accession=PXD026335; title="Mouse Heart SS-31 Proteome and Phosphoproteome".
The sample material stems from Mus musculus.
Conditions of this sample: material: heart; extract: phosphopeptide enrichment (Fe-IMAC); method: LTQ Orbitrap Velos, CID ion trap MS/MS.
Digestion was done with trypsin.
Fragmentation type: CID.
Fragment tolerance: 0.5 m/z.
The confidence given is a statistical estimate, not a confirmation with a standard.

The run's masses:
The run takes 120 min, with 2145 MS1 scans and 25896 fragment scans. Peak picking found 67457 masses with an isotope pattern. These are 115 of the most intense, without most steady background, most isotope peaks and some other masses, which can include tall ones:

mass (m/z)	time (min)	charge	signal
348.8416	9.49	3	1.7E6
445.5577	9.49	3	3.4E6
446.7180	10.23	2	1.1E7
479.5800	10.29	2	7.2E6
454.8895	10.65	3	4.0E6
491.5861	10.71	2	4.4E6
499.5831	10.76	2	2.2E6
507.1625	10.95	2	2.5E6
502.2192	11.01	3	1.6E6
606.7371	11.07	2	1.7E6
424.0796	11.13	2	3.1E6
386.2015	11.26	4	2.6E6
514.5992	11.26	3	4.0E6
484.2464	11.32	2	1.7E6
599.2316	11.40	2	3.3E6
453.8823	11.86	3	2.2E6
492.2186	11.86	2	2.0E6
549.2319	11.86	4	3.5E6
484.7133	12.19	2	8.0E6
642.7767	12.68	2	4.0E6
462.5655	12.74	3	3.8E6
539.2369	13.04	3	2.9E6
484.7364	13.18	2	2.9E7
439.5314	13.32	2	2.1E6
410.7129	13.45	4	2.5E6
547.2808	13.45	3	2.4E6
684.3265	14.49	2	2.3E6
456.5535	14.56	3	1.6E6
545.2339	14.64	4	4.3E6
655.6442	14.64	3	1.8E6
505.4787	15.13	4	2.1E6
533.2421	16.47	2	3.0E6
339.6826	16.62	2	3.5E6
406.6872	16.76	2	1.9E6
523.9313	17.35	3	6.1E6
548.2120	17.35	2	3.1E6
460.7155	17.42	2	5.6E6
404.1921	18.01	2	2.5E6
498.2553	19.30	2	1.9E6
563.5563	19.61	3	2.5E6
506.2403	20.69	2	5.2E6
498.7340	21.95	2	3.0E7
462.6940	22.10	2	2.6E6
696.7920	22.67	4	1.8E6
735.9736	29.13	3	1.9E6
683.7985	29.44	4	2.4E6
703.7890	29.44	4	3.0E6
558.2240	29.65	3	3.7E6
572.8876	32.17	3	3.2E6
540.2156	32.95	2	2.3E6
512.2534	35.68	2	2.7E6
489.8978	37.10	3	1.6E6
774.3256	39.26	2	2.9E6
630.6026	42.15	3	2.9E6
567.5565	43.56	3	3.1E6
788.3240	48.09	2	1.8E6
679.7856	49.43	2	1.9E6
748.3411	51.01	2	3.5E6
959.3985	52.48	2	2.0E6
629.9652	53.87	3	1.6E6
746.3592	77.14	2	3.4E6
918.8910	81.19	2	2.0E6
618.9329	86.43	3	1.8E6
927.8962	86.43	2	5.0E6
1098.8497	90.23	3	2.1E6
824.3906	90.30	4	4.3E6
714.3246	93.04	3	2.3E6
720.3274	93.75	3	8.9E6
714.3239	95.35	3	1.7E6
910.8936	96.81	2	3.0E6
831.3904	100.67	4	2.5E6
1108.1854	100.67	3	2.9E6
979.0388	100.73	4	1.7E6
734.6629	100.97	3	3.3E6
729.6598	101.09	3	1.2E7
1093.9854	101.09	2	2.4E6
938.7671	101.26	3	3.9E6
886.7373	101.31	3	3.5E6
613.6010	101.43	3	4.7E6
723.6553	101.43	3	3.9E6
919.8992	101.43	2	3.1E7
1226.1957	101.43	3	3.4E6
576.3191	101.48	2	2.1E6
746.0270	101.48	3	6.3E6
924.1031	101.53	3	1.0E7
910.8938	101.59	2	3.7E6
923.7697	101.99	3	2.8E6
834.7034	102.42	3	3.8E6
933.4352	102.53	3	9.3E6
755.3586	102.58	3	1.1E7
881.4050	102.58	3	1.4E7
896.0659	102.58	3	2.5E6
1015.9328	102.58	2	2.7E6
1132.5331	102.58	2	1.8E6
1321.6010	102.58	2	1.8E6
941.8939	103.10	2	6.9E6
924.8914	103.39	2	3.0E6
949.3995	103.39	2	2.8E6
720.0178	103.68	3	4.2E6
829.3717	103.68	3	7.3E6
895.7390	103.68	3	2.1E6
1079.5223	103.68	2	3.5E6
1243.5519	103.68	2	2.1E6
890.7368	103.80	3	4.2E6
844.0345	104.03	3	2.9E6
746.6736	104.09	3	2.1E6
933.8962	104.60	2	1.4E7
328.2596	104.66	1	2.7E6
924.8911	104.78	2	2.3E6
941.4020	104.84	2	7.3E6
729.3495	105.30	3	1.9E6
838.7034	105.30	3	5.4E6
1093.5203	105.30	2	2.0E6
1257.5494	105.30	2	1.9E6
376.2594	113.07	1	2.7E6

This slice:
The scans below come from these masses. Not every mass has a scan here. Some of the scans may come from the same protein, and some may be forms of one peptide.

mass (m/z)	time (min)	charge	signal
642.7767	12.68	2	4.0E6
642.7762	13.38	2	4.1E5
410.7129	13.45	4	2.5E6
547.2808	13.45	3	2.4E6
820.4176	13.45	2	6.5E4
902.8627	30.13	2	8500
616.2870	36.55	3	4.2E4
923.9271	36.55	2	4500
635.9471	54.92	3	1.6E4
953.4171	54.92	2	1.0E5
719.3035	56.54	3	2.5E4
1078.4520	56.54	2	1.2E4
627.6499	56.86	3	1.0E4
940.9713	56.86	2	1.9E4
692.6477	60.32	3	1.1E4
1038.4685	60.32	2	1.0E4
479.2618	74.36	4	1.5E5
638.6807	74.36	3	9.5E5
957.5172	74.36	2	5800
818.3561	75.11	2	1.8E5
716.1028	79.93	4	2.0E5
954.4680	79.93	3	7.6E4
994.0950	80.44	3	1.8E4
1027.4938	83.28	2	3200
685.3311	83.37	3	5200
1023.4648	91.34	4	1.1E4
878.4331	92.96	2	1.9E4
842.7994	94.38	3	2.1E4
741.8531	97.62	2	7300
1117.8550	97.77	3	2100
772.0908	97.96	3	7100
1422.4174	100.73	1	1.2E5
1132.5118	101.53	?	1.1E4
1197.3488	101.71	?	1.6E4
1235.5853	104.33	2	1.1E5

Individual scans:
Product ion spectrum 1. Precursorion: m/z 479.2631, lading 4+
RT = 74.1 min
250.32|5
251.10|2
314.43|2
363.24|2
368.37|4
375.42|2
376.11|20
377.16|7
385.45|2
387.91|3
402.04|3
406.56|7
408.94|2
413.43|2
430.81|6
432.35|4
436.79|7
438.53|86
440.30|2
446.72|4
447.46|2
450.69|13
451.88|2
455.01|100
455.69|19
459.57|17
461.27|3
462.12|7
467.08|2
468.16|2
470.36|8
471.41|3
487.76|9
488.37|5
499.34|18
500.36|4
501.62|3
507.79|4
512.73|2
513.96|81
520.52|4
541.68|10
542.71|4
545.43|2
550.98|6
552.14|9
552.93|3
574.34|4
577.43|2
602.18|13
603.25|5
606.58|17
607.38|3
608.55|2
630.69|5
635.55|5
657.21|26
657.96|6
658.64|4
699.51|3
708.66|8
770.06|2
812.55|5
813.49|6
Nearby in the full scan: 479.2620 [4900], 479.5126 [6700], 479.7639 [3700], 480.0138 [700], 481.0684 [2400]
Hits:
* PPT(+79.97)PEPLKVTFKPQVR (near certain, 99%)
Fragment matches:
* 376.11 = b3
* 377.16 = b3 iso1
* 438.53 = y11(3+) or y7(2+)
* 455.01 = p-H3PO4(4+)
* 487.76 = y8(2+)
* 499.34 = y4
* 500.36 = y4 iso1
* 513.96 = y13(3+)
* 552.14 = y9(2+)
* 602.18 = b5
* 603.25 = b5 iso1
* 606.58 = y15(3+)
* 657.21 = y11(2+)
* 770.06 = y13(2+)

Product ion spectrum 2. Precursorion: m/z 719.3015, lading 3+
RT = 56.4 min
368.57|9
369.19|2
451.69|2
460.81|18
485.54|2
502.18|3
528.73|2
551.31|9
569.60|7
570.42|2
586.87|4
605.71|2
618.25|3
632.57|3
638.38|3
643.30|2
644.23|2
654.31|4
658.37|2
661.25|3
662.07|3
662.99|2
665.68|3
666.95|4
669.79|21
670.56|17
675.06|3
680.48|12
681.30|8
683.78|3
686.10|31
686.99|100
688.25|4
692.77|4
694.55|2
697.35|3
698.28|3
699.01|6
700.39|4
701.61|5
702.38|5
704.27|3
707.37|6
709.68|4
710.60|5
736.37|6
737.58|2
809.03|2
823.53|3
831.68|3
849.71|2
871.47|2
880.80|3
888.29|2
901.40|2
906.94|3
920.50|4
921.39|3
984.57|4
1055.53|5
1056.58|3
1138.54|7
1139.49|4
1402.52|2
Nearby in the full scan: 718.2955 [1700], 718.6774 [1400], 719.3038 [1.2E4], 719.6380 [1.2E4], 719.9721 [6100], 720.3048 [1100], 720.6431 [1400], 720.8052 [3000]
Hits:
* DPALDTNGSLAT(+79.97)PSPS(+79.97)PEAR (very likely, 85%)
Fragment matches:
* 368.57 = y6(2+)
* 460.81 = y8(2+)
* 551.31 = y9(2+)
* 586.87 = y10(2+)
* 638.38 = y6-H3PO4
* 643.30 = y11(2+)
* 662.07 = b14-H3PO4(2+)
* 736.37 = y6
* 871.47 = b9
* 906.94 = b18-H3PO4(2+)
* 920.50 = y8
* 921.39 = y8 iso1
* 984.57 = b10
* 1055.53 = b11
* 1056.58 = b11 iso1
* 1138.54 = b12-H3PO4
* 1139.49 = b12-H3PO4 iso1

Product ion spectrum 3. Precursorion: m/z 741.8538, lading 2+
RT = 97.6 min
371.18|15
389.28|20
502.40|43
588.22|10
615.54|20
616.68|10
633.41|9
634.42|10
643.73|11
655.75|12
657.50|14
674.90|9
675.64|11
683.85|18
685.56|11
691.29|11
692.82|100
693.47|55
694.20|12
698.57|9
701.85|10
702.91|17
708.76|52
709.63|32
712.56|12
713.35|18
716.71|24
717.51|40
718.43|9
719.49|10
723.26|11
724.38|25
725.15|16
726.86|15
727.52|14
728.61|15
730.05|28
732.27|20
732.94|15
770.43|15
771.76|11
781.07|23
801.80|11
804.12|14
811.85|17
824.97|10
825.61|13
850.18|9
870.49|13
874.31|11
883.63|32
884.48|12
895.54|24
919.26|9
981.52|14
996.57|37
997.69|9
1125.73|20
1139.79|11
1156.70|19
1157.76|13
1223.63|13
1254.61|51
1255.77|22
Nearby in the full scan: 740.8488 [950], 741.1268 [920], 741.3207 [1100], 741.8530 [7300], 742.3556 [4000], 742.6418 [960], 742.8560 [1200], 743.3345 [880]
Hits:
* VEDDES(+79.97)LLLELK (near certain, 99%)
Fragment matches:
* 389.28 = y3
* 502.40 = y4
* 588.22 = b5
* 615.54 = y5
* 616.68 = y5 iso1
* 692.82 = p-H3PO4(2+)
* 728.61 = y6
* 732.94 = p-H2O(2+)
* 770.43 = b7-H3PO4
* 895.54 = y7
* 981.52 = b8
* 996.57 = b9-H3PO4
* 997.69 = b9-H3PO4 iso1
* 1156.70 = y10-H3PO4
* 1157.76 = y10-H3PO4 iso1
* 1223.63 = b10
* 1254.61 = y10
* 1255.77 = y10 iso1

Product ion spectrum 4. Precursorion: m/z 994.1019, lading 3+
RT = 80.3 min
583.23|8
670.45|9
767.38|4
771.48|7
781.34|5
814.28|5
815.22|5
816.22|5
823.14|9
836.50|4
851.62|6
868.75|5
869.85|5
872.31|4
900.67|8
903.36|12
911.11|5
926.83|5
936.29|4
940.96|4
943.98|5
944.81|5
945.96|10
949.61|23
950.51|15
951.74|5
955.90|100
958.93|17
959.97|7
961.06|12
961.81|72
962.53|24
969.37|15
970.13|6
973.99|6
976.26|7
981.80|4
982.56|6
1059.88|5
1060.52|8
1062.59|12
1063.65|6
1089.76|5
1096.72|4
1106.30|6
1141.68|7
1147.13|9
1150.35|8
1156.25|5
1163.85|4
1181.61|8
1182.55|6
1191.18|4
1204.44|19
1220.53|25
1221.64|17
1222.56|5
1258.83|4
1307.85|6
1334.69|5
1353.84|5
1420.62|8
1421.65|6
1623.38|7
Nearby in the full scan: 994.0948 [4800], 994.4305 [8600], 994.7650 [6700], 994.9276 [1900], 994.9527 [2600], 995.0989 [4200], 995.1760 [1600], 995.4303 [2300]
Hits:
* ATNHGVGQAILTS(+79.97)TESLC(+57.02)C(+57.02)ETSSFSDK (long shot, 35%)
* ATNHGVGQAILTSTES(+79.97)LC(+57.02)C(+57.02)ETSSFSDK (long shot, 35%)
* ATNHGVGQAILTST(+79.97)ESLC(+57.02)C(+57.02)ETSSFSDK (long shot, 10%)
* ATNHGVGQAILT(+79.97)STESLC(+57.02)C(+57.02)ETSSFSDK (long shot, 10%)
Fragment matches for the leading candidate:
* 583.23 = y5
* 670.45 = y6
* 771.48 = y7
* 836.50 = b9
* 911.11 = y16-H3PO4(2+)
* 949.61 = b10
* 950.51 = b10 iso1
* 961.06 = b18(2+)
* 961.81 = p-H3PO4(3+)
* 1060.52 = y9
* 1062.59 = b11
* 1063.65 = b11 iso1
* 1147.13 = b21-H2O(2+)
* 1156.25 = b21(2+)
* 1220.53 = y10
* 1221.64 = y10 iso1
* 1420.62 = y12
* 1421.65 = y12 iso1

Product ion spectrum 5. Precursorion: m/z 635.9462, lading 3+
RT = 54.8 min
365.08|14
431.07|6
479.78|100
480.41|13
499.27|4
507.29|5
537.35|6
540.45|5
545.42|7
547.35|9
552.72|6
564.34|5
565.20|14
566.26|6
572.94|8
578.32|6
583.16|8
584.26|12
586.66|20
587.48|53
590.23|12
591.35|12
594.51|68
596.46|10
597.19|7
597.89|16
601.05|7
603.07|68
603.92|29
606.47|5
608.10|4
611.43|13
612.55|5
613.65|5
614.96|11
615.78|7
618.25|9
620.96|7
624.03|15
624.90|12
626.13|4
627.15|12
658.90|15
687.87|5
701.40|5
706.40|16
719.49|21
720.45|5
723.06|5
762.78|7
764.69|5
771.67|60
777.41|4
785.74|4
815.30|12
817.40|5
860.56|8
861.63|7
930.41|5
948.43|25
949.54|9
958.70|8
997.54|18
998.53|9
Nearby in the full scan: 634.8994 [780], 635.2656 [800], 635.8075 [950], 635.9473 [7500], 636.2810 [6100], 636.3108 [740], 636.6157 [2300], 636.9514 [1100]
Hits:
* GGYSPQEGGDPPT(+79.97)PEPLK (near certain, 99%)
Fragment matches:
* 365.08 = b4
* 479.78 = y8(2+)
* 537.35 = y9(2+)
* 545.42 = y11-H3PO4(2+)
* 583.16 = y5
* 590.23 = b6
* 594.51 = y11(2+)
* 603.07 = p-H3PO4(3+)
* 658.90 = y12(2+)
* 719.49 = b7
* 720.45 = b7 iso1
* 771.67 = y14(2+)
* 860.56 = y8-H3PO4
* 930.41 = b10-H2O
* 948.43 = b10
* 949.54 = b10 iso1
* 958.70 = y8

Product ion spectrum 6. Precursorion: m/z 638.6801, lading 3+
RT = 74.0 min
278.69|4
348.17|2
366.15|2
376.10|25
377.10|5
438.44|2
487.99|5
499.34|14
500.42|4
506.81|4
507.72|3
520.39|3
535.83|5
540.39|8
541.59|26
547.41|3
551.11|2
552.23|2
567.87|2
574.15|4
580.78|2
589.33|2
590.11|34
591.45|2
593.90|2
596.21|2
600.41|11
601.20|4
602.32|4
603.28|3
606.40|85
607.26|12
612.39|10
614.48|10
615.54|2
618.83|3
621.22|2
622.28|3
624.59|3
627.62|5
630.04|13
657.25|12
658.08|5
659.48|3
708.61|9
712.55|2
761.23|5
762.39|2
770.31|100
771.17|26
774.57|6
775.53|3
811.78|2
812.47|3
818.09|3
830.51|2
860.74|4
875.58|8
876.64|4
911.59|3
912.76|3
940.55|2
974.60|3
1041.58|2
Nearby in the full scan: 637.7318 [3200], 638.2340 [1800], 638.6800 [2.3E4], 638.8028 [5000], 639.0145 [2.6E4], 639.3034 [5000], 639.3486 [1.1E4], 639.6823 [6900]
Same neutral mass as scan 1, in a different charge state and at about the same time. Shared peaks include scan 1's b3, b5, y4, y8(2+), y11(2+) and y13(2+).
Hits:
* PPT(+79.97)PEPLKVTFKPQVR (near certain, 99%)
Fragment matches:
* 376.10 = b3
* 377.10 = b3 iso1
* 487.99 = y8(2+)
* 499.34 = y4
* 500.42 = y4 iso1
* 520.39 = b9(2+)
* 602.32 = b5
* 606.40 = p-H3PO4(3+)
* 627.62 = y5
* 657.25 = y11(2+)
* 659.48 = b12-H3PO4(2+)
* 708.61 = b12(2+)
* 770.31 = y13(2+)
* 774.57 = y6
* 775.53 = y6 iso1
* 812.47 = b7
* 875.58 = y7
* 876.64 = y7 iso1
* 940.55 = b8
* 974.60 = y8

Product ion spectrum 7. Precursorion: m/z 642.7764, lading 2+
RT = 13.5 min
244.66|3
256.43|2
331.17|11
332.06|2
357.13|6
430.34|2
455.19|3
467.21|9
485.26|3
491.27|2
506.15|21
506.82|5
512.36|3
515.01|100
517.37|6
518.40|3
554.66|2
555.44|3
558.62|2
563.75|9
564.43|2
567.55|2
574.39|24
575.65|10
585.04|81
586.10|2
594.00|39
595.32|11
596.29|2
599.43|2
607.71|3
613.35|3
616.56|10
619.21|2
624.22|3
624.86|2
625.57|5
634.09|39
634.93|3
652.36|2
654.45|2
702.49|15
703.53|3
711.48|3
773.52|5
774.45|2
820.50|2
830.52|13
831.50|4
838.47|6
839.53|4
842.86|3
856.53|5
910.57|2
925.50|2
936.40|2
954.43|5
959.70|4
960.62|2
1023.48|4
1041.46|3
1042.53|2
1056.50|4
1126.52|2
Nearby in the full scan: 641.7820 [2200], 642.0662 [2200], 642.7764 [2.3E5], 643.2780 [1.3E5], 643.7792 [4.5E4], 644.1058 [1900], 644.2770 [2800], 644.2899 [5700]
Hits:
* ASS(+79.97)EGAQGSVSPK (very likely, 95%)
Fragment matches:
* 331.17 = y3
* 357.13 = b4-H3PO4
* 430.34 = y4
* 455.19 = b4
* 485.26 = b6-H3PO4
* 515.01 = y11-H3PO4(2+)
* 517.37 = y5
* 518.40 = y5 iso1
* 563.75 = y11(2+)
* 574.39 = y6
* 594.00 = p-H3PO4(2+)
* 613.35 = b7-H3PO4
* 634.09 = p-H2O(2+)
* 702.49 = y7
* 703.53 = y7 iso1
* 773.52 = y8
* 774.45 = y8 iso1
* 830.52 = y9
* 831.50 = y9 iso1
* 856.53 = b10-H3PO4
* 936.40 = b10-H2O
* 954.43 = b10
* 1023.48 = b11-H2O
* 1041.46 = b11
* 1042.53 = b11 iso1

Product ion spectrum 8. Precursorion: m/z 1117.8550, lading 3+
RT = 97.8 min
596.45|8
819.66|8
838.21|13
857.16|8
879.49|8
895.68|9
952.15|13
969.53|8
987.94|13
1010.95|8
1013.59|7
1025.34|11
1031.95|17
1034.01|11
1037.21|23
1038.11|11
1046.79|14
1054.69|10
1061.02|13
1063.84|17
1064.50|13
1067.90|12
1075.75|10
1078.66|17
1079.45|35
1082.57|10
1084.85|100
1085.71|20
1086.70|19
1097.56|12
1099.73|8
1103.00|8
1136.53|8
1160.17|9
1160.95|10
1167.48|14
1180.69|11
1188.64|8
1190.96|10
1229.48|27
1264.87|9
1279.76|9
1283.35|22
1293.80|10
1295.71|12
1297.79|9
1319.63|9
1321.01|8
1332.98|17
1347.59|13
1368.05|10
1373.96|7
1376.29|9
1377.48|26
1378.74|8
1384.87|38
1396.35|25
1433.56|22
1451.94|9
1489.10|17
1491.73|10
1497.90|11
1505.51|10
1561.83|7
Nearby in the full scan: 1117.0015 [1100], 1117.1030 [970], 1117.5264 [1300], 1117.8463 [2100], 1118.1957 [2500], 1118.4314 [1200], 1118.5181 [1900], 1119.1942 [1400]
Hits:
* AAQSQLS(+79.97)QGDLVVAIDGVN(+0.98)TDTM(+15.99)THLEAQNK (likely, 65%)
* AAQSQLS(+79.97)QGDLVVAIDGVNTDTM(+15.99)THLEAQN(+0.98)K (long shot, 15%)
Fragment matches for the leading candidate:
* 987.94 = y18(2+)
* 1025.34 = b20(2+)
* 1082.57 = b21(2+)
* 1084.85 = p-H3PO4(3+)
* 1180.69 = b12-H3PO4
* 1188.64 = y10
* 1229.48 = y23(2+)
* 1279.76 = b13-H3PO4
* 1293.80 = y24(2+)
* 1373.96 = b26-NH3(2+)
* 1377.48 = y25(2+) or b13
* 1384.87 = y26-H3PO4(2+)
* 1433.56 = y26(2+) or b28-H3PO4(2+)
* 1497.90 = y27(2+)
* 1561.83 = b15

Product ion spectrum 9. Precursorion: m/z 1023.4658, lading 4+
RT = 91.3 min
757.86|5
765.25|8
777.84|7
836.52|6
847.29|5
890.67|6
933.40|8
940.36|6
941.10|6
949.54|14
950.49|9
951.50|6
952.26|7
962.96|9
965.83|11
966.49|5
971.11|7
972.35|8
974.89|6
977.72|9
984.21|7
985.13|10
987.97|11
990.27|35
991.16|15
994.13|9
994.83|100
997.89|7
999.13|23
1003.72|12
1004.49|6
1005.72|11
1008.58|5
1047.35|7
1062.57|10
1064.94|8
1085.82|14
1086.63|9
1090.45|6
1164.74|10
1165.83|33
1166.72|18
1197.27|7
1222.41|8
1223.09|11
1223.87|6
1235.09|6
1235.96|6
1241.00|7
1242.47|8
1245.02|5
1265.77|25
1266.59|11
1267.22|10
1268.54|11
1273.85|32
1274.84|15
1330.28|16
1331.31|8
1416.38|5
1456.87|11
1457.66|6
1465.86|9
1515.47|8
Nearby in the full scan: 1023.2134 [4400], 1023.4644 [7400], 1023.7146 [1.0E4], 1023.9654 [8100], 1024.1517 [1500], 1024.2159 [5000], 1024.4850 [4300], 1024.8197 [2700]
Hits:
* ATNHGVGQAILTS(+79.97)TESLC(+57.02)C(+57.02)ETSSFSDKYGLGHVTEPR at M+1 (toss-up, 40%)
* ATNHGVGQAILTST(+79.97)ESLC(+57.02)C(+57.02)ETSSFSDKYGLGHVTEPR at M+1 (long shot, 25%)
* ATNHGVGQAILT(+79.97)STESLC(+57.02)C(+57.02)ETSSFSDKYGLGHVTEPR at M+1 (long shot, 20%)
* ATNHGVGQAILTSTES(+79.97)LC(+57.02)C(+57.02)ETSSFSDKYGLGHVTEPR at M+1 (long shot, 10%)
Fragment matches for the leading candidate:
* 765.25 = b8
* 836.52 = b9
* 941.10 = y17(2+)
* 949.54 = b10
* 950.49 = b10 iso1
* 999.13 = p-H3PO4(4+)
* 1005.72 = y18(2+)
* 1062.57 = b11
* 1165.83 = y20(2+)
* 1222.41 = y21(2+)
* 1223.09 = y33(3+)
* 1265.77 = y22(2+)
* 1273.85 = b35(3+)
* 1330.28 = y23(2+)
* 1465.86 = y26-H3PO4(2+)

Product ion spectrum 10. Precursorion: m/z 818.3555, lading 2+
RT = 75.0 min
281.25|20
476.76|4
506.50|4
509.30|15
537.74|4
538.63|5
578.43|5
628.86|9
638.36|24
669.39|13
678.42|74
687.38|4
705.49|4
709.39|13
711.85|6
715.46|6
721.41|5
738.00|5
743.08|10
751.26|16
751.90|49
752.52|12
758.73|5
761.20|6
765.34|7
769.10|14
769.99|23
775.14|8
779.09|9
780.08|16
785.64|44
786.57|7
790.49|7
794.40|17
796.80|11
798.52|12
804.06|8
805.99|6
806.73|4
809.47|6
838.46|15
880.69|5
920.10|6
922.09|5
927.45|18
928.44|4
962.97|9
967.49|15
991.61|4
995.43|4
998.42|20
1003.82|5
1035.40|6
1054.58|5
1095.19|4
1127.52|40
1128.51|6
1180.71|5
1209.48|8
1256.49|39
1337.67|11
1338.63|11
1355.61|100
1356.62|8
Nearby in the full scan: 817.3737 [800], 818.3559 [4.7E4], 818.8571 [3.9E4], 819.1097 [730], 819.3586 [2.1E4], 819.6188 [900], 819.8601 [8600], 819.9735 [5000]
Hits:
* SLPENQEEAEEVFD (near certain, 99%)
Fragment matches:
* 281.25 = y2
* 509.30 = y4
* 638.36 = y5
* 669.39 = b6
* 709.39 = y6
* 798.52 = b7
* 809.47 = p-H2O(2+)
* 838.46 = y7
* 927.45 = b8
* 928.44 = b8 iso1
* 967.49 = y8
* 998.42 = b9
* 1127.52 = b10
* 1128.51 = b10 iso1
* 1209.48 = y10
* 1256.49 = b11
* 1337.67 = b12-H2O
* 1355.61 = b12
* 1356.62 = b12 iso1

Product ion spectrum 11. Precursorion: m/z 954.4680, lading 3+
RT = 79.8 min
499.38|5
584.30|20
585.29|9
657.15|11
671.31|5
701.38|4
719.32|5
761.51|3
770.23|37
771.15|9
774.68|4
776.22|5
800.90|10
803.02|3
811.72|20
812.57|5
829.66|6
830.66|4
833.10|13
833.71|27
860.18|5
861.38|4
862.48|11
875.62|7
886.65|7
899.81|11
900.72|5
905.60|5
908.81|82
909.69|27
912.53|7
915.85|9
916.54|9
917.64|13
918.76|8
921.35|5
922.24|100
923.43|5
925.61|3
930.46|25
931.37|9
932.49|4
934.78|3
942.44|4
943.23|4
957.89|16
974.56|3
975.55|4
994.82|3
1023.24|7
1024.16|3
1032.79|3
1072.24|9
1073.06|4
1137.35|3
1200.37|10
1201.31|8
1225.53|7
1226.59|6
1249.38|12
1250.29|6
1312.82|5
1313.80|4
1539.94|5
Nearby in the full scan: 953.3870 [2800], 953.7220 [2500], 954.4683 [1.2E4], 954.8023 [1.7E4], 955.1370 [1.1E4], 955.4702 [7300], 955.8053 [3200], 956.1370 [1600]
Against scan 1, this peptide measures about 947.36 Da heavier. Shared peaks include that scan's y4, y11(2+) and y13(2+).
Hits:
* GGYSPQEGGDPPT(+79.97)PEPLKVTFKPQVR (near certain, 99%)
Fragment matches:
* 499.38 = y4
* 657.15 = y11(2+)
* 701.38 = b7-H2O
* 719.32 = b7
* 770.23 = y13(2+)
* 776.22 = b8
* 800.90 = y21(3+)
* 811.72 = y14-H3PO4(2+)
* 833.10 = y22(3+) or b9
* 860.18 = y15-H3PO4(2+)
* 862.48 = y23(3+)
* 875.62 = y7
* 908.81 = y15(2+) or y16-H3PO4(2+)
* 916.54 = y24(3+)
* 922.24 = p-H3PO4(3+)
* 930.46 = b10-H2O
* 957.89 = y16(2+)
* 974.56 = y8
* 994.82 = y18-H3PO4(2+)
* 1023.24 = y19-H3PO4(2+)
* 1072.24 = y19(2+)
* 1200.37 = y22-H3PO4(2+) or y21(2+)
* 1225.53 = b13-H3PO4
* 1226.59 = b13-H3PO4 iso1
* 1249.38 = y22(2+)
* 1312.82 = y11
* 1313.80 = y11 iso1

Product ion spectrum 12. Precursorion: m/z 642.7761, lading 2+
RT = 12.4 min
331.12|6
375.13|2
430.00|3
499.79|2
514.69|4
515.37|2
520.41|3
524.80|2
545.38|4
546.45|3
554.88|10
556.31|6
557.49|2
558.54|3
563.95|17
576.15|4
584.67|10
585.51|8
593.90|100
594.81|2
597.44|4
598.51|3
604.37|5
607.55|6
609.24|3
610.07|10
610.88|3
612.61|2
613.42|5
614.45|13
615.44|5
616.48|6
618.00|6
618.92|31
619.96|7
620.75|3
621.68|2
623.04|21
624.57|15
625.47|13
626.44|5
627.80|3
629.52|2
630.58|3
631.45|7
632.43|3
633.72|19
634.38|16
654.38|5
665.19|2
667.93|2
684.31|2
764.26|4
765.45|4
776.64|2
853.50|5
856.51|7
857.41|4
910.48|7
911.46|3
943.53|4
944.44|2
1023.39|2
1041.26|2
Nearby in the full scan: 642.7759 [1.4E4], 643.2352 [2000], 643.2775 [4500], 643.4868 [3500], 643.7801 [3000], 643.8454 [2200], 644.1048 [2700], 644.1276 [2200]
Hits:
* ASSEGAQGS(+79.97)VSPK (likely, 75%)
* ASSEGAQGSVS(+79.97)PK (long shot, 20%)
Fragment matches for the leading candidate:
* 331.12 = y3
* 375.13 = b4
* 554.88 = y11-H2O(2+)
* 556.31 = y6-H3PO4
* 557.49 = y6-H3PO4 iso1
* 563.95 = y11(2+)
* 593.90 = p-H3PO4(2+)
* 597.44 = y5
* 613.42 = b7-H2O
* 614.45 = b7-NH3
* 615.44 = b7-NH3 iso1
* 631.45 = b7
* 632.43 = b7 iso1
* 633.72 = p-H2O(2+)
* 654.38 = y6
* 684.31 = y7-H3PO4
* 765.45 = y7-NH3
* 853.50 = y8
* 856.51 = b10-H3PO4
* 857.41 = b10-H3PO4 iso1
* 910.48 = y9
* 911.46 = y9 iso1
* 943.53 = b11-H3PO4
* 944.44 = b11-H3PO4 iso1
* 1023.39 = b11-H2O

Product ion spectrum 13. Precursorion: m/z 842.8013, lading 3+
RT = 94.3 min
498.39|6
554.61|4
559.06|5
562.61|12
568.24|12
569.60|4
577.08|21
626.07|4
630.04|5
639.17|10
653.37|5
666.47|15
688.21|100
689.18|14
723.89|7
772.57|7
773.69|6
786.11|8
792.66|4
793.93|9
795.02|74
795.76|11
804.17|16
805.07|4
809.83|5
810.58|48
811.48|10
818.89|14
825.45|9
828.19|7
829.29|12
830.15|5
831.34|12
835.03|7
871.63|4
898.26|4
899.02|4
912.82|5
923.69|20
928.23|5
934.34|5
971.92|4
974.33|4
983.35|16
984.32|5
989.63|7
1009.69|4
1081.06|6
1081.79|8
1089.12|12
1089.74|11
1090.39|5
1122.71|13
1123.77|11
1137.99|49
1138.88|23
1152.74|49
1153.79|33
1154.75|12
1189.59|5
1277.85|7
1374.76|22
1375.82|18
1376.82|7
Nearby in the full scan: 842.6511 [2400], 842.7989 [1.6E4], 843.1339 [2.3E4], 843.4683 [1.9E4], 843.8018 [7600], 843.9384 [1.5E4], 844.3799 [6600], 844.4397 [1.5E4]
Hits:
* SKRPIPISTTAPPIQS(+79.97)PLPVIPH (very likely, 90%)
Fragment matches:
* 562.61 = y5
* 577.08 = b11(2+)
* 639.17 = y12-H3PO4(2+) or y11(2+)
* 688.21 = y12(2+)
* 772.57 = y7
* 792.66 = b7
* 810.58 = p-H3PO4(3+)
* 829.29 = b16-H3PO4(2+)
* 934.34 = b18-H3PO4(2+)
* 983.35 = b18(2+)
* 1081.06 = b20(2+)
* 1081.79 = b10
* 1089.12 = b21-H3PO4(2+)
* 1137.99 = b21(2+)
* 1152.74 = b11
* 1153.79 = b11 iso1
* 1277.85 = y11
* 1374.76 = y12
* 1375.82 = y12 iso1

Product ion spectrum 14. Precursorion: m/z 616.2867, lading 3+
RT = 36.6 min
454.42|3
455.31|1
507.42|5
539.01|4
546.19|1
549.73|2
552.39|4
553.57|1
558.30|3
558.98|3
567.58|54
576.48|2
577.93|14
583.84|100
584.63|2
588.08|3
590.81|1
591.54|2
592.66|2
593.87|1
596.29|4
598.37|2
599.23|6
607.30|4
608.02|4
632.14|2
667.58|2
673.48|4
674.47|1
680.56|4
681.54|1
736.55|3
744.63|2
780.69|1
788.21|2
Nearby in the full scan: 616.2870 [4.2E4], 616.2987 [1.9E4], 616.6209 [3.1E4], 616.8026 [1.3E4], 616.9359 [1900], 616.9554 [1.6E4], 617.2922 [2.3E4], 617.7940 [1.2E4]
Hits:
* LRDPNAS(+79.97)PGDAGEQAIR (near certain, 99%)
Fragment matches:
* 507.42 = y10(2+)
* 539.01 = b11-H3PO4(2+)
* 552.39 = b10(2+)
* 567.58 = b12-H3PO4(2+)
* 583.84 = p-H3PO4(3+)
* 588.08 = b11(2+)
* 596.29 = b5
* 673.48 = y6
* 674.47 = y6 iso1
* 744.63 = y7

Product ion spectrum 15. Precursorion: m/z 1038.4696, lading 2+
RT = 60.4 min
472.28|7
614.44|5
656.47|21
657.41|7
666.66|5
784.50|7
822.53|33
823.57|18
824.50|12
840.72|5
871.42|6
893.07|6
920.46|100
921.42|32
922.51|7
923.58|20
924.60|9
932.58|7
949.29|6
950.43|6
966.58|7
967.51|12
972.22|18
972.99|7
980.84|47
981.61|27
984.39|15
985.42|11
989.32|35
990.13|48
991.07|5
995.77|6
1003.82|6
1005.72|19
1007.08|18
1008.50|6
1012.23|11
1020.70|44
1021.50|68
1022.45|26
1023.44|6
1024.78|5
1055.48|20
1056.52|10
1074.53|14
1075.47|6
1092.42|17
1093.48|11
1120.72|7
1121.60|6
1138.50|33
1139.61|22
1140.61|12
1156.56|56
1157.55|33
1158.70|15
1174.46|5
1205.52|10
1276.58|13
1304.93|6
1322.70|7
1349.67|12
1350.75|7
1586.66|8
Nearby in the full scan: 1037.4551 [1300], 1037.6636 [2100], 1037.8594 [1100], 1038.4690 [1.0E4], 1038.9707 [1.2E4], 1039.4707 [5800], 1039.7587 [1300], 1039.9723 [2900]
Compared with scan 2, the neutral mass is about 79.96 Da lighter. The peaks in common include scan 2's b9, b10, b11 and y8. Shifted by that mass: scan 2's y6 to 656.47.
Hits:
* DPALDTNGSLATPS(+79.97)PSPEAR (very likely, 85%)
* DPALDTNGSLATPSPS(+79.97)PEAR (long shot, 15%)
Fragment matches for the leading candidate:
* 472.28 = y4
* 656.47 = y6
* 657.41 = y6 iso1
* 784.50 = b8
* 822.53 = y8-H3PO4
* 823.57 = y8-H3PO4 iso1
* 840.72 = y16(2+)
* 871.42 = b9
* 920.46 = y8
* 921.42 = y8 iso1
* 923.58 = y9-H3PO4
* 924.60 = y9-H3PO4 iso1
* 966.58 = b10-H2O
* 967.51 = b10-NH3
* 972.22 = y19-H2O(2+)
* 980.84 = y19(2+)
* 984.39 = b10
* 985.42 = b10 iso1
* 989.32 = p-H3PO4(2+)
* 1021.50 = y9
* 1022.45 = y9 iso1
* 1055.48 = b11
* 1056.52 = b11 iso1
* 1074.53 = y10-H2O
* 1092.42 = y10
* 1093.48 = y10 iso1
* 1138.50 = b12-H2O
* 1156.56 = b12
* 1157.55 = b12 iso1
* 1205.52 = y11
* 1322.70 = b14-H3PO4
* 1349.67 = y13
* 1350.75 = y13 iso1
* 1586.66 = b16-H2O

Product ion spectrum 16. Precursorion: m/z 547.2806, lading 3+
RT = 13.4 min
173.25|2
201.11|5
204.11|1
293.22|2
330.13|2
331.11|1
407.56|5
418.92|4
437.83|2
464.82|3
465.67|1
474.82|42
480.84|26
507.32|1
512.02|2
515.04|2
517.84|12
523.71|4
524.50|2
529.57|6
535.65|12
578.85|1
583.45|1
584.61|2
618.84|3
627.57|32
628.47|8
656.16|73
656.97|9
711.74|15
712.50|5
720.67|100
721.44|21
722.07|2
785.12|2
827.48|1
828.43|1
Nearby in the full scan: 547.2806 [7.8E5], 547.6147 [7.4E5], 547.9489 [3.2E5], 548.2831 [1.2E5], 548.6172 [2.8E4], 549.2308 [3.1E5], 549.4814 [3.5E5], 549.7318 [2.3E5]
Hits:
* AEEGPVEDTKPKPSR (near certain, 99%)
Fragment matches:
* 173.25 = a2
* 201.11 = b2
* 330.13 = b3
* 407.56 = y7(2+)
* 418.92 = y11(3+)
* 437.83 = y12(3+)
* 474.82 = y13-H2O(3+)
* 480.84 = y13(3+)
* 517.84 = y14-H2O(3+)
* 523.71 = y14(3+)
* 529.57 = y9(2+)
* 627.57 = y11(2+)
* 656.16 = y12(2+)
* 711.74 = y13-H2O(2+) or y13-NH3(2+)
* 720.67 = y13(2+)
* 785.12 = y14(2+)
* 827.48 = b8

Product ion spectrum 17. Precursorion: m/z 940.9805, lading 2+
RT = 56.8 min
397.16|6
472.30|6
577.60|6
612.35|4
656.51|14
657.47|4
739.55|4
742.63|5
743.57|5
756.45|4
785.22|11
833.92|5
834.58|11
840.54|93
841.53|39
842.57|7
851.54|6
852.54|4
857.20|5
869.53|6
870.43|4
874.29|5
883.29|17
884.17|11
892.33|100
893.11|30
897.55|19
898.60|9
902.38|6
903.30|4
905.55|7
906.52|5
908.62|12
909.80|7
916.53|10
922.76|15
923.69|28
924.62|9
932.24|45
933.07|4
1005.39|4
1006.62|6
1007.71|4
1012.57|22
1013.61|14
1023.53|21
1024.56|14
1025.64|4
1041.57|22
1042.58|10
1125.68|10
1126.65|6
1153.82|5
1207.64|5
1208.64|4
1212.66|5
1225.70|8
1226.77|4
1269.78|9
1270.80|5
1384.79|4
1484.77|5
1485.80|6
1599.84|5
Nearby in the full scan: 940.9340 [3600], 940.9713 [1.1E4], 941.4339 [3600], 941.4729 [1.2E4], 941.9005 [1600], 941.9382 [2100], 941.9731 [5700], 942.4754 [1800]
Hits:
* PALDTNGSLATPSPSPEAR (near certain, 99%)
Fragment matches:
* 397.16 = b4
* 472.30 = y4
* 612.35 = b6
* 656.51 = y6
* 657.47 = y6 iso1
* 739.55 = b8-NH3
* 743.57 = y7
* 756.45 = b8
* 840.54 = y8
* 841.53 = y8 iso1
* 851.54 = b9-H2O
* 857.20 = y17(2+)
* 869.53 = b9
* 892.33 = y18(2+)
* 923.69 = b10-NH3 or y9-H2O
* 932.24 = p-H2O(2+)
* 1012.57 = y10
* 1013.61 = y10 iso1
* 1023.53 = b11-H2O
* 1041.57 = b11
* 1042.58 = b11 iso1
* 1125.68 = y11
* 1126.65 = y11 iso1
* 1207.64 = b13-H2O
* 1212.66 = y12
* 1225.70 = b13
* 1226.77 = b13 iso1
* 1269.78 = y13
* 1270.80 = y13 iso1
* 1484.77 = y15
* 1599.84 = y16

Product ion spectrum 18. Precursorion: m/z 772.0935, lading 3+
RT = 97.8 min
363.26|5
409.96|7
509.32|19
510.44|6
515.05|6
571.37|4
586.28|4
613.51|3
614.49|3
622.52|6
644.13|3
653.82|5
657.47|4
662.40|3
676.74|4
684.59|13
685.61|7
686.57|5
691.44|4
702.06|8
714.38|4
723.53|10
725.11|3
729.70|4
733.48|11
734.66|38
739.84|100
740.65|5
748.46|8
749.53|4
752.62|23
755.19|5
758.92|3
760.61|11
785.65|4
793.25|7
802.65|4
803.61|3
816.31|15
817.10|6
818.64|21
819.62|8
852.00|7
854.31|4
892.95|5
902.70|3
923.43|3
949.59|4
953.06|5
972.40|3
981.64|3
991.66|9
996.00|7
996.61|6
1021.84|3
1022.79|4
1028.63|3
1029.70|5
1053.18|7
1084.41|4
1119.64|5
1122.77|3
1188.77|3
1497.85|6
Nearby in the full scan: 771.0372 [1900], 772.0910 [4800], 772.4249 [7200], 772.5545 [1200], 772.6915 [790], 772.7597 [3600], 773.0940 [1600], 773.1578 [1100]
Hits:
* IPISTTAPPIQS(+79.97)PLPVIPHQK (near certain, 99%)
Fragment matches:
* 509.32 = y4
* 510.44 = y4 iso1
* 515.05 = y9(2+)
* 622.52 = y5
* 662.40 = y11(2+)
* 684.59 = b7
* 685.61 = b7 iso1
* 702.06 = y20-H3PO4(3+) or y19(3+)
* 734.66 = y20(3+)
* 739.84 = p-H3PO4(3+)
* 802.65 = y15-H3PO4(2+)
* 816.31 = y14(2+)
* 818.64 = y7
* 819.62 = y7 iso1
* 991.66 = b10
* 1188.77 = b12-H3PO4

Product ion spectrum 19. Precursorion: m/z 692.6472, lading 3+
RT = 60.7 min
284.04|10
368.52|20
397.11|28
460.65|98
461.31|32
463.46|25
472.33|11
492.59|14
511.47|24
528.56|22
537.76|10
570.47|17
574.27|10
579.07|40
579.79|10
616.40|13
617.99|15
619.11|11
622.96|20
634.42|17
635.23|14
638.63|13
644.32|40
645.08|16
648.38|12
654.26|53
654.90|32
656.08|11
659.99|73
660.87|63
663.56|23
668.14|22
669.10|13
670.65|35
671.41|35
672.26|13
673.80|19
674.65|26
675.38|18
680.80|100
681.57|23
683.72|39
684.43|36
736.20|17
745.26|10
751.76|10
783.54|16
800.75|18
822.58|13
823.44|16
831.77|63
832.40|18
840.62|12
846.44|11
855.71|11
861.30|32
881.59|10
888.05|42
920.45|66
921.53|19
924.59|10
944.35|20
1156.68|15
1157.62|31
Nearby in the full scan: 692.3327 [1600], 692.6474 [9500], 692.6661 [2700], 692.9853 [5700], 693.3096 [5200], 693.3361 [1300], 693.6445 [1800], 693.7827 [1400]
Same neutral mass as scan 15, at another charge and at about the same time. A modification may sit on another residue here, which would move the fragments between the two sites. Recurring here: that scan's b12, y4, y8 and y16(2+).
Hits:
* DPALDTNGSLATPSPS(+79.97)PEAR (very likely, 85%)
Fragment matches:
* 284.04 = b3
* 397.11 = b4
* 460.65 = y8(2+)
* 472.33 = y4
* 492.59 = b10(2+)
* 511.47 = y9(2+)
* 528.56 = b11(2+)
* 579.07 = b12(2+)
* 659.99 = p-H3PO4(3+)
* 670.65 = b14(2+)
* 675.38 = y13(2+)
* 736.20 = y6
* 823.44 = y7
* 840.62 = y16(2+)
* 920.45 = y8
* 921.53 = y8 iso1
* 1156.68 = b12

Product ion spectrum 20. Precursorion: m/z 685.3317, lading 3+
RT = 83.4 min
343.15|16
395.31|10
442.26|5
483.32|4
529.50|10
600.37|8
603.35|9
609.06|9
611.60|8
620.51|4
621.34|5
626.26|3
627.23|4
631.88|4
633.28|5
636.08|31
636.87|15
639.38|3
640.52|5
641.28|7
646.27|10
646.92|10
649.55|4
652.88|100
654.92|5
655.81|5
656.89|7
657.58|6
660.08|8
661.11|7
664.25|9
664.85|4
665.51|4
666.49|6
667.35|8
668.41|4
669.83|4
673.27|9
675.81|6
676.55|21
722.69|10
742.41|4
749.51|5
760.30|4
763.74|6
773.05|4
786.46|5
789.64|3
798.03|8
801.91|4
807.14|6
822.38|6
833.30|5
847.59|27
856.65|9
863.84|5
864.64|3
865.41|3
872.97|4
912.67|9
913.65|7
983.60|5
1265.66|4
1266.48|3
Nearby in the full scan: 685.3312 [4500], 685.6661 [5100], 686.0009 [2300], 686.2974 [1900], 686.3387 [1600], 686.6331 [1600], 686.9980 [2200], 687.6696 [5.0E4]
Hits:
* LVQAAQMLQS(+79.97)DPYSVPAR (very likely, 95%)
Fragment matches:
* 343.15 = y3
* 395.31 = b4-NH3 or y7(2+)
* 529.50 = y5
* 600.37 = y10(2+)
* 611.60 = b6
* 652.88 = p-H3PO4(3+)
* 673.27 = b12-H2O(2+) or y12-H3PO4(2+)
* 722.69 = y12(2+)
* 742.41 = b7
* 773.05 = y14-H3PO4(2+)
* 786.46 = y13(2+)
* 789.64 = y7
* 847.59 = b15-H2O(2+)
* 856.65 = b15(2+)
* 912.67 = y16-H2O(2+)
* 983.60 = b9
* 1265.66 = b11
* 1266.48 = b11 iso1

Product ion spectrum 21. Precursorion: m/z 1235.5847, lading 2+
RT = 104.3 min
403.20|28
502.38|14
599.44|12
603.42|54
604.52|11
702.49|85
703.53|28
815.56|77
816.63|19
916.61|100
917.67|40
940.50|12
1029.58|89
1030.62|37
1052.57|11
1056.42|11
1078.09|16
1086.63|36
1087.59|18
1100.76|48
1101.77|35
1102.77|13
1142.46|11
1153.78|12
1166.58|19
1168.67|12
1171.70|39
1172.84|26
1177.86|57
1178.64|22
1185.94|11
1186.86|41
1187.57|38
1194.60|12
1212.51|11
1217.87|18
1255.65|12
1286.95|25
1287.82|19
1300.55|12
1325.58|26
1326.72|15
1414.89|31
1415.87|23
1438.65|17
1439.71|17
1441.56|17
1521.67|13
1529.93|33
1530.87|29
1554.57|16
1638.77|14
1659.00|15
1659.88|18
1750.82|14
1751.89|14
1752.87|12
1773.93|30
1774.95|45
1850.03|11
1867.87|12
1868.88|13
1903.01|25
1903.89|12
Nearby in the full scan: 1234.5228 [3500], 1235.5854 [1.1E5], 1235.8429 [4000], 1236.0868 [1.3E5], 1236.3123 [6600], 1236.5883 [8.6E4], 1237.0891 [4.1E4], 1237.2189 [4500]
Hits:
* LSS(+79.97)VTEDEDQDAALTIVTVLDR (toss-up, 50%)
* LS(+79.97)SVTEDEDQDAALTIVTVLDR (toss-up, 45%)
Fragment matches for the leading candidate:
* 403.20 = y3
* 502.38 = y4
* 599.44 = b6-H3PO4
* 603.42 = y5
* 604.52 = y5 iso1
* 702.49 = y6
* 703.53 = y6 iso1
* 815.56 = y7
* 816.63 = y7 iso1
* 916.61 = y8
* 917.67 = y8 iso1
* 1029.58 = y9
* 1030.62 = y9 iso1
* 1056.42 = b9
* 1086.63 = y20-H3PO4(2+) or b10-H3PO4
* 1100.76 = y10
* 1101.77 = y10 iso1
* 1153.78 = y11-H2O
* 1166.58 = b10-H2O
* 1171.70 = y11
* 1172.84 = y11 iso1
* 1186.86 = p-H3PO4(2+)
* 1414.89 = y13
* 1415.87 = y13 iso1
* 1441.56 = b13
* 1529.93 = y14
* 1530.87 = y14 iso1
* 1554.57 = b14
* 1638.77 = b15-NH3
* 1659.00 = y15
* 1659.88 = y15 iso1
* 1750.82 = b16-H2O
* 1751.89 = b16-H2O iso1
* 1773.93 = y16
* 1867.87 = b17
* 1868.88 = b17 iso1
* 1903.01 = y17
* 1903.89 = y17 iso1

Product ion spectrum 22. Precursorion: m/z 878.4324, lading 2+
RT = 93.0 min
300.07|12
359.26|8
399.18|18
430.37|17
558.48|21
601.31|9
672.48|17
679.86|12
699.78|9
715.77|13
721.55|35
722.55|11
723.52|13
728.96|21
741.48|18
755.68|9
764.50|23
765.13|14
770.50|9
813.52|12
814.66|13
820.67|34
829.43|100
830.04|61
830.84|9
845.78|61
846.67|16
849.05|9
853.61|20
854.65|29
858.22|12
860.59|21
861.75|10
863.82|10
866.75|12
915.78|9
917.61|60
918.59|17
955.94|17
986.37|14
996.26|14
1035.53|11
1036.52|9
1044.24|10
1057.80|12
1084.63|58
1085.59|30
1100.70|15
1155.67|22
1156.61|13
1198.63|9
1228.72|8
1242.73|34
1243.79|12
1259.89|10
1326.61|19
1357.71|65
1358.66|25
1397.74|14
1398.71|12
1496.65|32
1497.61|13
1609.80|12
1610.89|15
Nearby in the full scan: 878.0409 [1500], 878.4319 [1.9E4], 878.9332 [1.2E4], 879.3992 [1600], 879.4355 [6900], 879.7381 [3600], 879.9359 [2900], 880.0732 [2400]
Hits:
* DLAVDSAS(+79.97)PVYQAVIK (near certain, 99%)
Fragment matches:
* 359.26 = y3
* 399.18 = b4
* 430.37 = y4
* 558.48 = y5
* 601.31 = b6
* 672.48 = b7
* 721.55 = y6
* 722.55 = y6 iso1
* 728.96 = y13(2+)
* 741.48 = b8-H3PO4
* 764.50 = y14(2+)
* 820.67 = y7
* 829.43 = p-H3PO4(2+)
* 917.61 = y8
* 918.59 = y8 iso1
* 1035.53 = b10
* 1036.52 = b10 iso1
* 1057.80 = y10-H3PO4
* 1084.63 = y9
* 1085.59 = y9 iso1
* 1100.70 = b11-H3PO4
* 1155.67 = y10
* 1156.61 = y10 iso1
* 1198.63 = b11
* 1228.72 = b12-H3PO4
* 1242.73 = y11
* 1243.79 = y11 iso1
* 1326.61 = b12
* 1357.71 = y12
* 1358.66 = y12 iso1
* 1397.74 = b13
* 1496.65 = b14
* 1497.61 = b14 iso1
* 1609.80 = b15

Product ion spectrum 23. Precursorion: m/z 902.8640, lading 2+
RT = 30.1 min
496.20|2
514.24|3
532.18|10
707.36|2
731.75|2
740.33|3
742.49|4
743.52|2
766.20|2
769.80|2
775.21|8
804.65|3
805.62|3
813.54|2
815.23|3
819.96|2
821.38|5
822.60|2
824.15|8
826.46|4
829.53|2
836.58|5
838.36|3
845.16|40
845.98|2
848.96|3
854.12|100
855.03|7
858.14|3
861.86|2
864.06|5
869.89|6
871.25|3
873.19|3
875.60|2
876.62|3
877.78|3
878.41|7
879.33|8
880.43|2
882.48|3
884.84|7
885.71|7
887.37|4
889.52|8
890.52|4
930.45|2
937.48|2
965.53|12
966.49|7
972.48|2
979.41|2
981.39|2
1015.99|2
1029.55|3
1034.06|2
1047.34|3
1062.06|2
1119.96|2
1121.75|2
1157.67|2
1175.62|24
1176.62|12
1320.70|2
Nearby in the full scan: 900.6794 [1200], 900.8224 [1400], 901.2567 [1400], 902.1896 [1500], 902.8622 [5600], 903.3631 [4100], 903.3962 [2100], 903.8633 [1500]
Hits:
* SASC(+57.02)GS(+79.97)PLSGNTGEGTSR (long shot, 30%)
* SAS(+79.97)C(+57.02)GSPLSGNTGEGTSR (long shot, 30%)
* S(+79.97)ASC(+57.02)GSPLSGNTGEGTSR (long shot, 25%)
Fragment matches for the leading candidate:
* 532.18 = b6-H3PO4
* 707.36 = y7
* 742.49 = b8-H3PO4
* 743.52 = b8-H3PO4 iso1
* 775.21 = y16-H3PO4(2+)
* 821.38 = y8
* 829.53 = b9-H3PO4
* 854.12 = p-H3PO4(2+)
* 878.41 = y9
* 965.53 = y10
* 1157.67 = y12-H2O
* 1175.62 = y12
* 1176.62 = y12 iso1

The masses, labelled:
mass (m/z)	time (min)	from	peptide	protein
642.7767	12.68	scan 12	ASSEGAQGS(+79.97)VSPK (site uncertain)	Ldb3
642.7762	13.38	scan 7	ASS(+79.97)EGAQGSVSPK	Ldb3
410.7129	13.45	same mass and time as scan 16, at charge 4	AEEGPVEDTKPKPSR	Tnnt2
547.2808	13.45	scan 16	AEEGPVEDTKPKPSR	Tnnt2
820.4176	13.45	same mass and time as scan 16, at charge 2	AEEGPVEDTKPKPSR	Tnnt2
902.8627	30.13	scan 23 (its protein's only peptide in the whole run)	SASC(+57.02)GS(+79.97)PLSGNTGEGTSR (site uncertain)	Rgl2 (rests on one peptide)
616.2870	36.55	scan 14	LRDPNAS(+79.97)PGDAGEQAIR	Vcl
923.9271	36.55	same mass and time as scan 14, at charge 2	LRDPNAS(+79.97)PGDAGEQAIR	Vcl
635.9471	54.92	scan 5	GGYSPQEGGDPPT(+79.97)PEPLK	Cavin4
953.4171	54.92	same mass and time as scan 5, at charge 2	GGYSPQEGGDPPT(+79.97)PEPLK	Cavin4
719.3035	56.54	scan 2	DPALDTNGSLAT(+79.97)PSPS(+79.97)PEAR	Ldb3
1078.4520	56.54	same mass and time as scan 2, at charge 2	DPALDTNGSLAT(+79.97)PSPS(+79.97)PEAR	Ldb3
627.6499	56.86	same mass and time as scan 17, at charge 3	PALDTNGSLATPSPSPEAR	Ldb3
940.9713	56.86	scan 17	PALDTNGSLATPSPSPEAR	Ldb3
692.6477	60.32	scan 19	DPALDTNGSLATPSPS(+79.97)PEAR	Ldb3
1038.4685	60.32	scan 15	DPALDTNGSLATPS(+79.97)PSPEAR (site uncertain)	Ldb3
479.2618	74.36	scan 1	PPT(+79.97)PEPLKVTFKPQVR	Cavin4
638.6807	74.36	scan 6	PPT(+79.97)PEPLKVTFKPQVR	Cavin4
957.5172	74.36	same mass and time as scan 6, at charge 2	PPT(+79.97)PEPLKVTFKPQVR	Cavin4
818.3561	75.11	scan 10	SLPENQEEAEEVFD	Cavin4
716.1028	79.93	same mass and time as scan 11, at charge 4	GGYSPQEGGDPPT(+79.97)PEPLKVTFKPQVR	Cavin4
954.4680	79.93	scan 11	GGYSPQEGGDPPT(+79.97)PEPLKVTFKPQVR	Cavin4
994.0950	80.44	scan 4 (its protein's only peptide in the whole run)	ATNHGVGQAILTS(+79.97)TESLC(+57.02)C(+57.02)ETSSFSDK (site uncertain)	Plin4 (rests on one peptide)
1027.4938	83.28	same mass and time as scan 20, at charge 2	LVQAAQMLQS(+79.97)DPYSVPAR	Vcl
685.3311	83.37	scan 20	LVQAAQMLQS(+79.97)DPYSVPAR	Vcl
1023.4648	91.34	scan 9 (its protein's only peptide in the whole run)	ATNHGVGQAILTS(+79.97)TESLC(+57.02)C(+57.02)ETSSFSDKYGLGHVTEPR at M+1 (site uncertain)	Plin4 (rests on one peptide)
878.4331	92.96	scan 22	DLAVDSAS(+79.97)PVYQAVIK	Ldb3
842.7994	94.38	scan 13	SKRPIPISTTAPPIQS(+79.97)PLPVIPH	Ldb3
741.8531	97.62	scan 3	VEDDES(+79.97)LLLELK	Cavin4
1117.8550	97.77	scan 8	AAQSQLS(+79.97)QGDLVVAIDGVN(+0.98)TDTM(+15.99)THLEAQNK (uncertain)	Ldb3, if the peptide is right
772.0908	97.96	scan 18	IPISTTAPPIQS(+79.97)PLPVIPHQK	Ldb3
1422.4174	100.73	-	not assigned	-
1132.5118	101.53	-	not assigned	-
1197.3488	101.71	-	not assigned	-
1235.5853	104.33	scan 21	LSS(+79.97)VTEDEDQDAALTIVTVLDR (site uncertain)	Cavin4

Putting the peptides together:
- Scans 1, 3, 5, 6, 10, 11 and 21: 6 peptides of Caveolae-associated protein 4 (Cavin4, A2AMM0). These scans cover residues 18-39, 152-165 and 322-359 of its 362 residues.
- Scans 2, 7, 12, 13, 15, 17, 18, 19 and 22: 6 peptides of LIM domain-binding protein 3 (Ldb3, Q9JKS4). These scans cover residues 83-127, 169-181 and 233-248 of its 723 residues. Scan 8 may belong here too.
- Scans 4 and 9: 2 peptides of Perilipin-4 (Plin4, O88492). These scans cover residues 1114-1150 of its 1403 residues.
- Scans 14 and 20: 2 peptides of Vinculin (Vcl, Q64727). These scans cover residues 88-105 and 284-300 of its 1066 residues.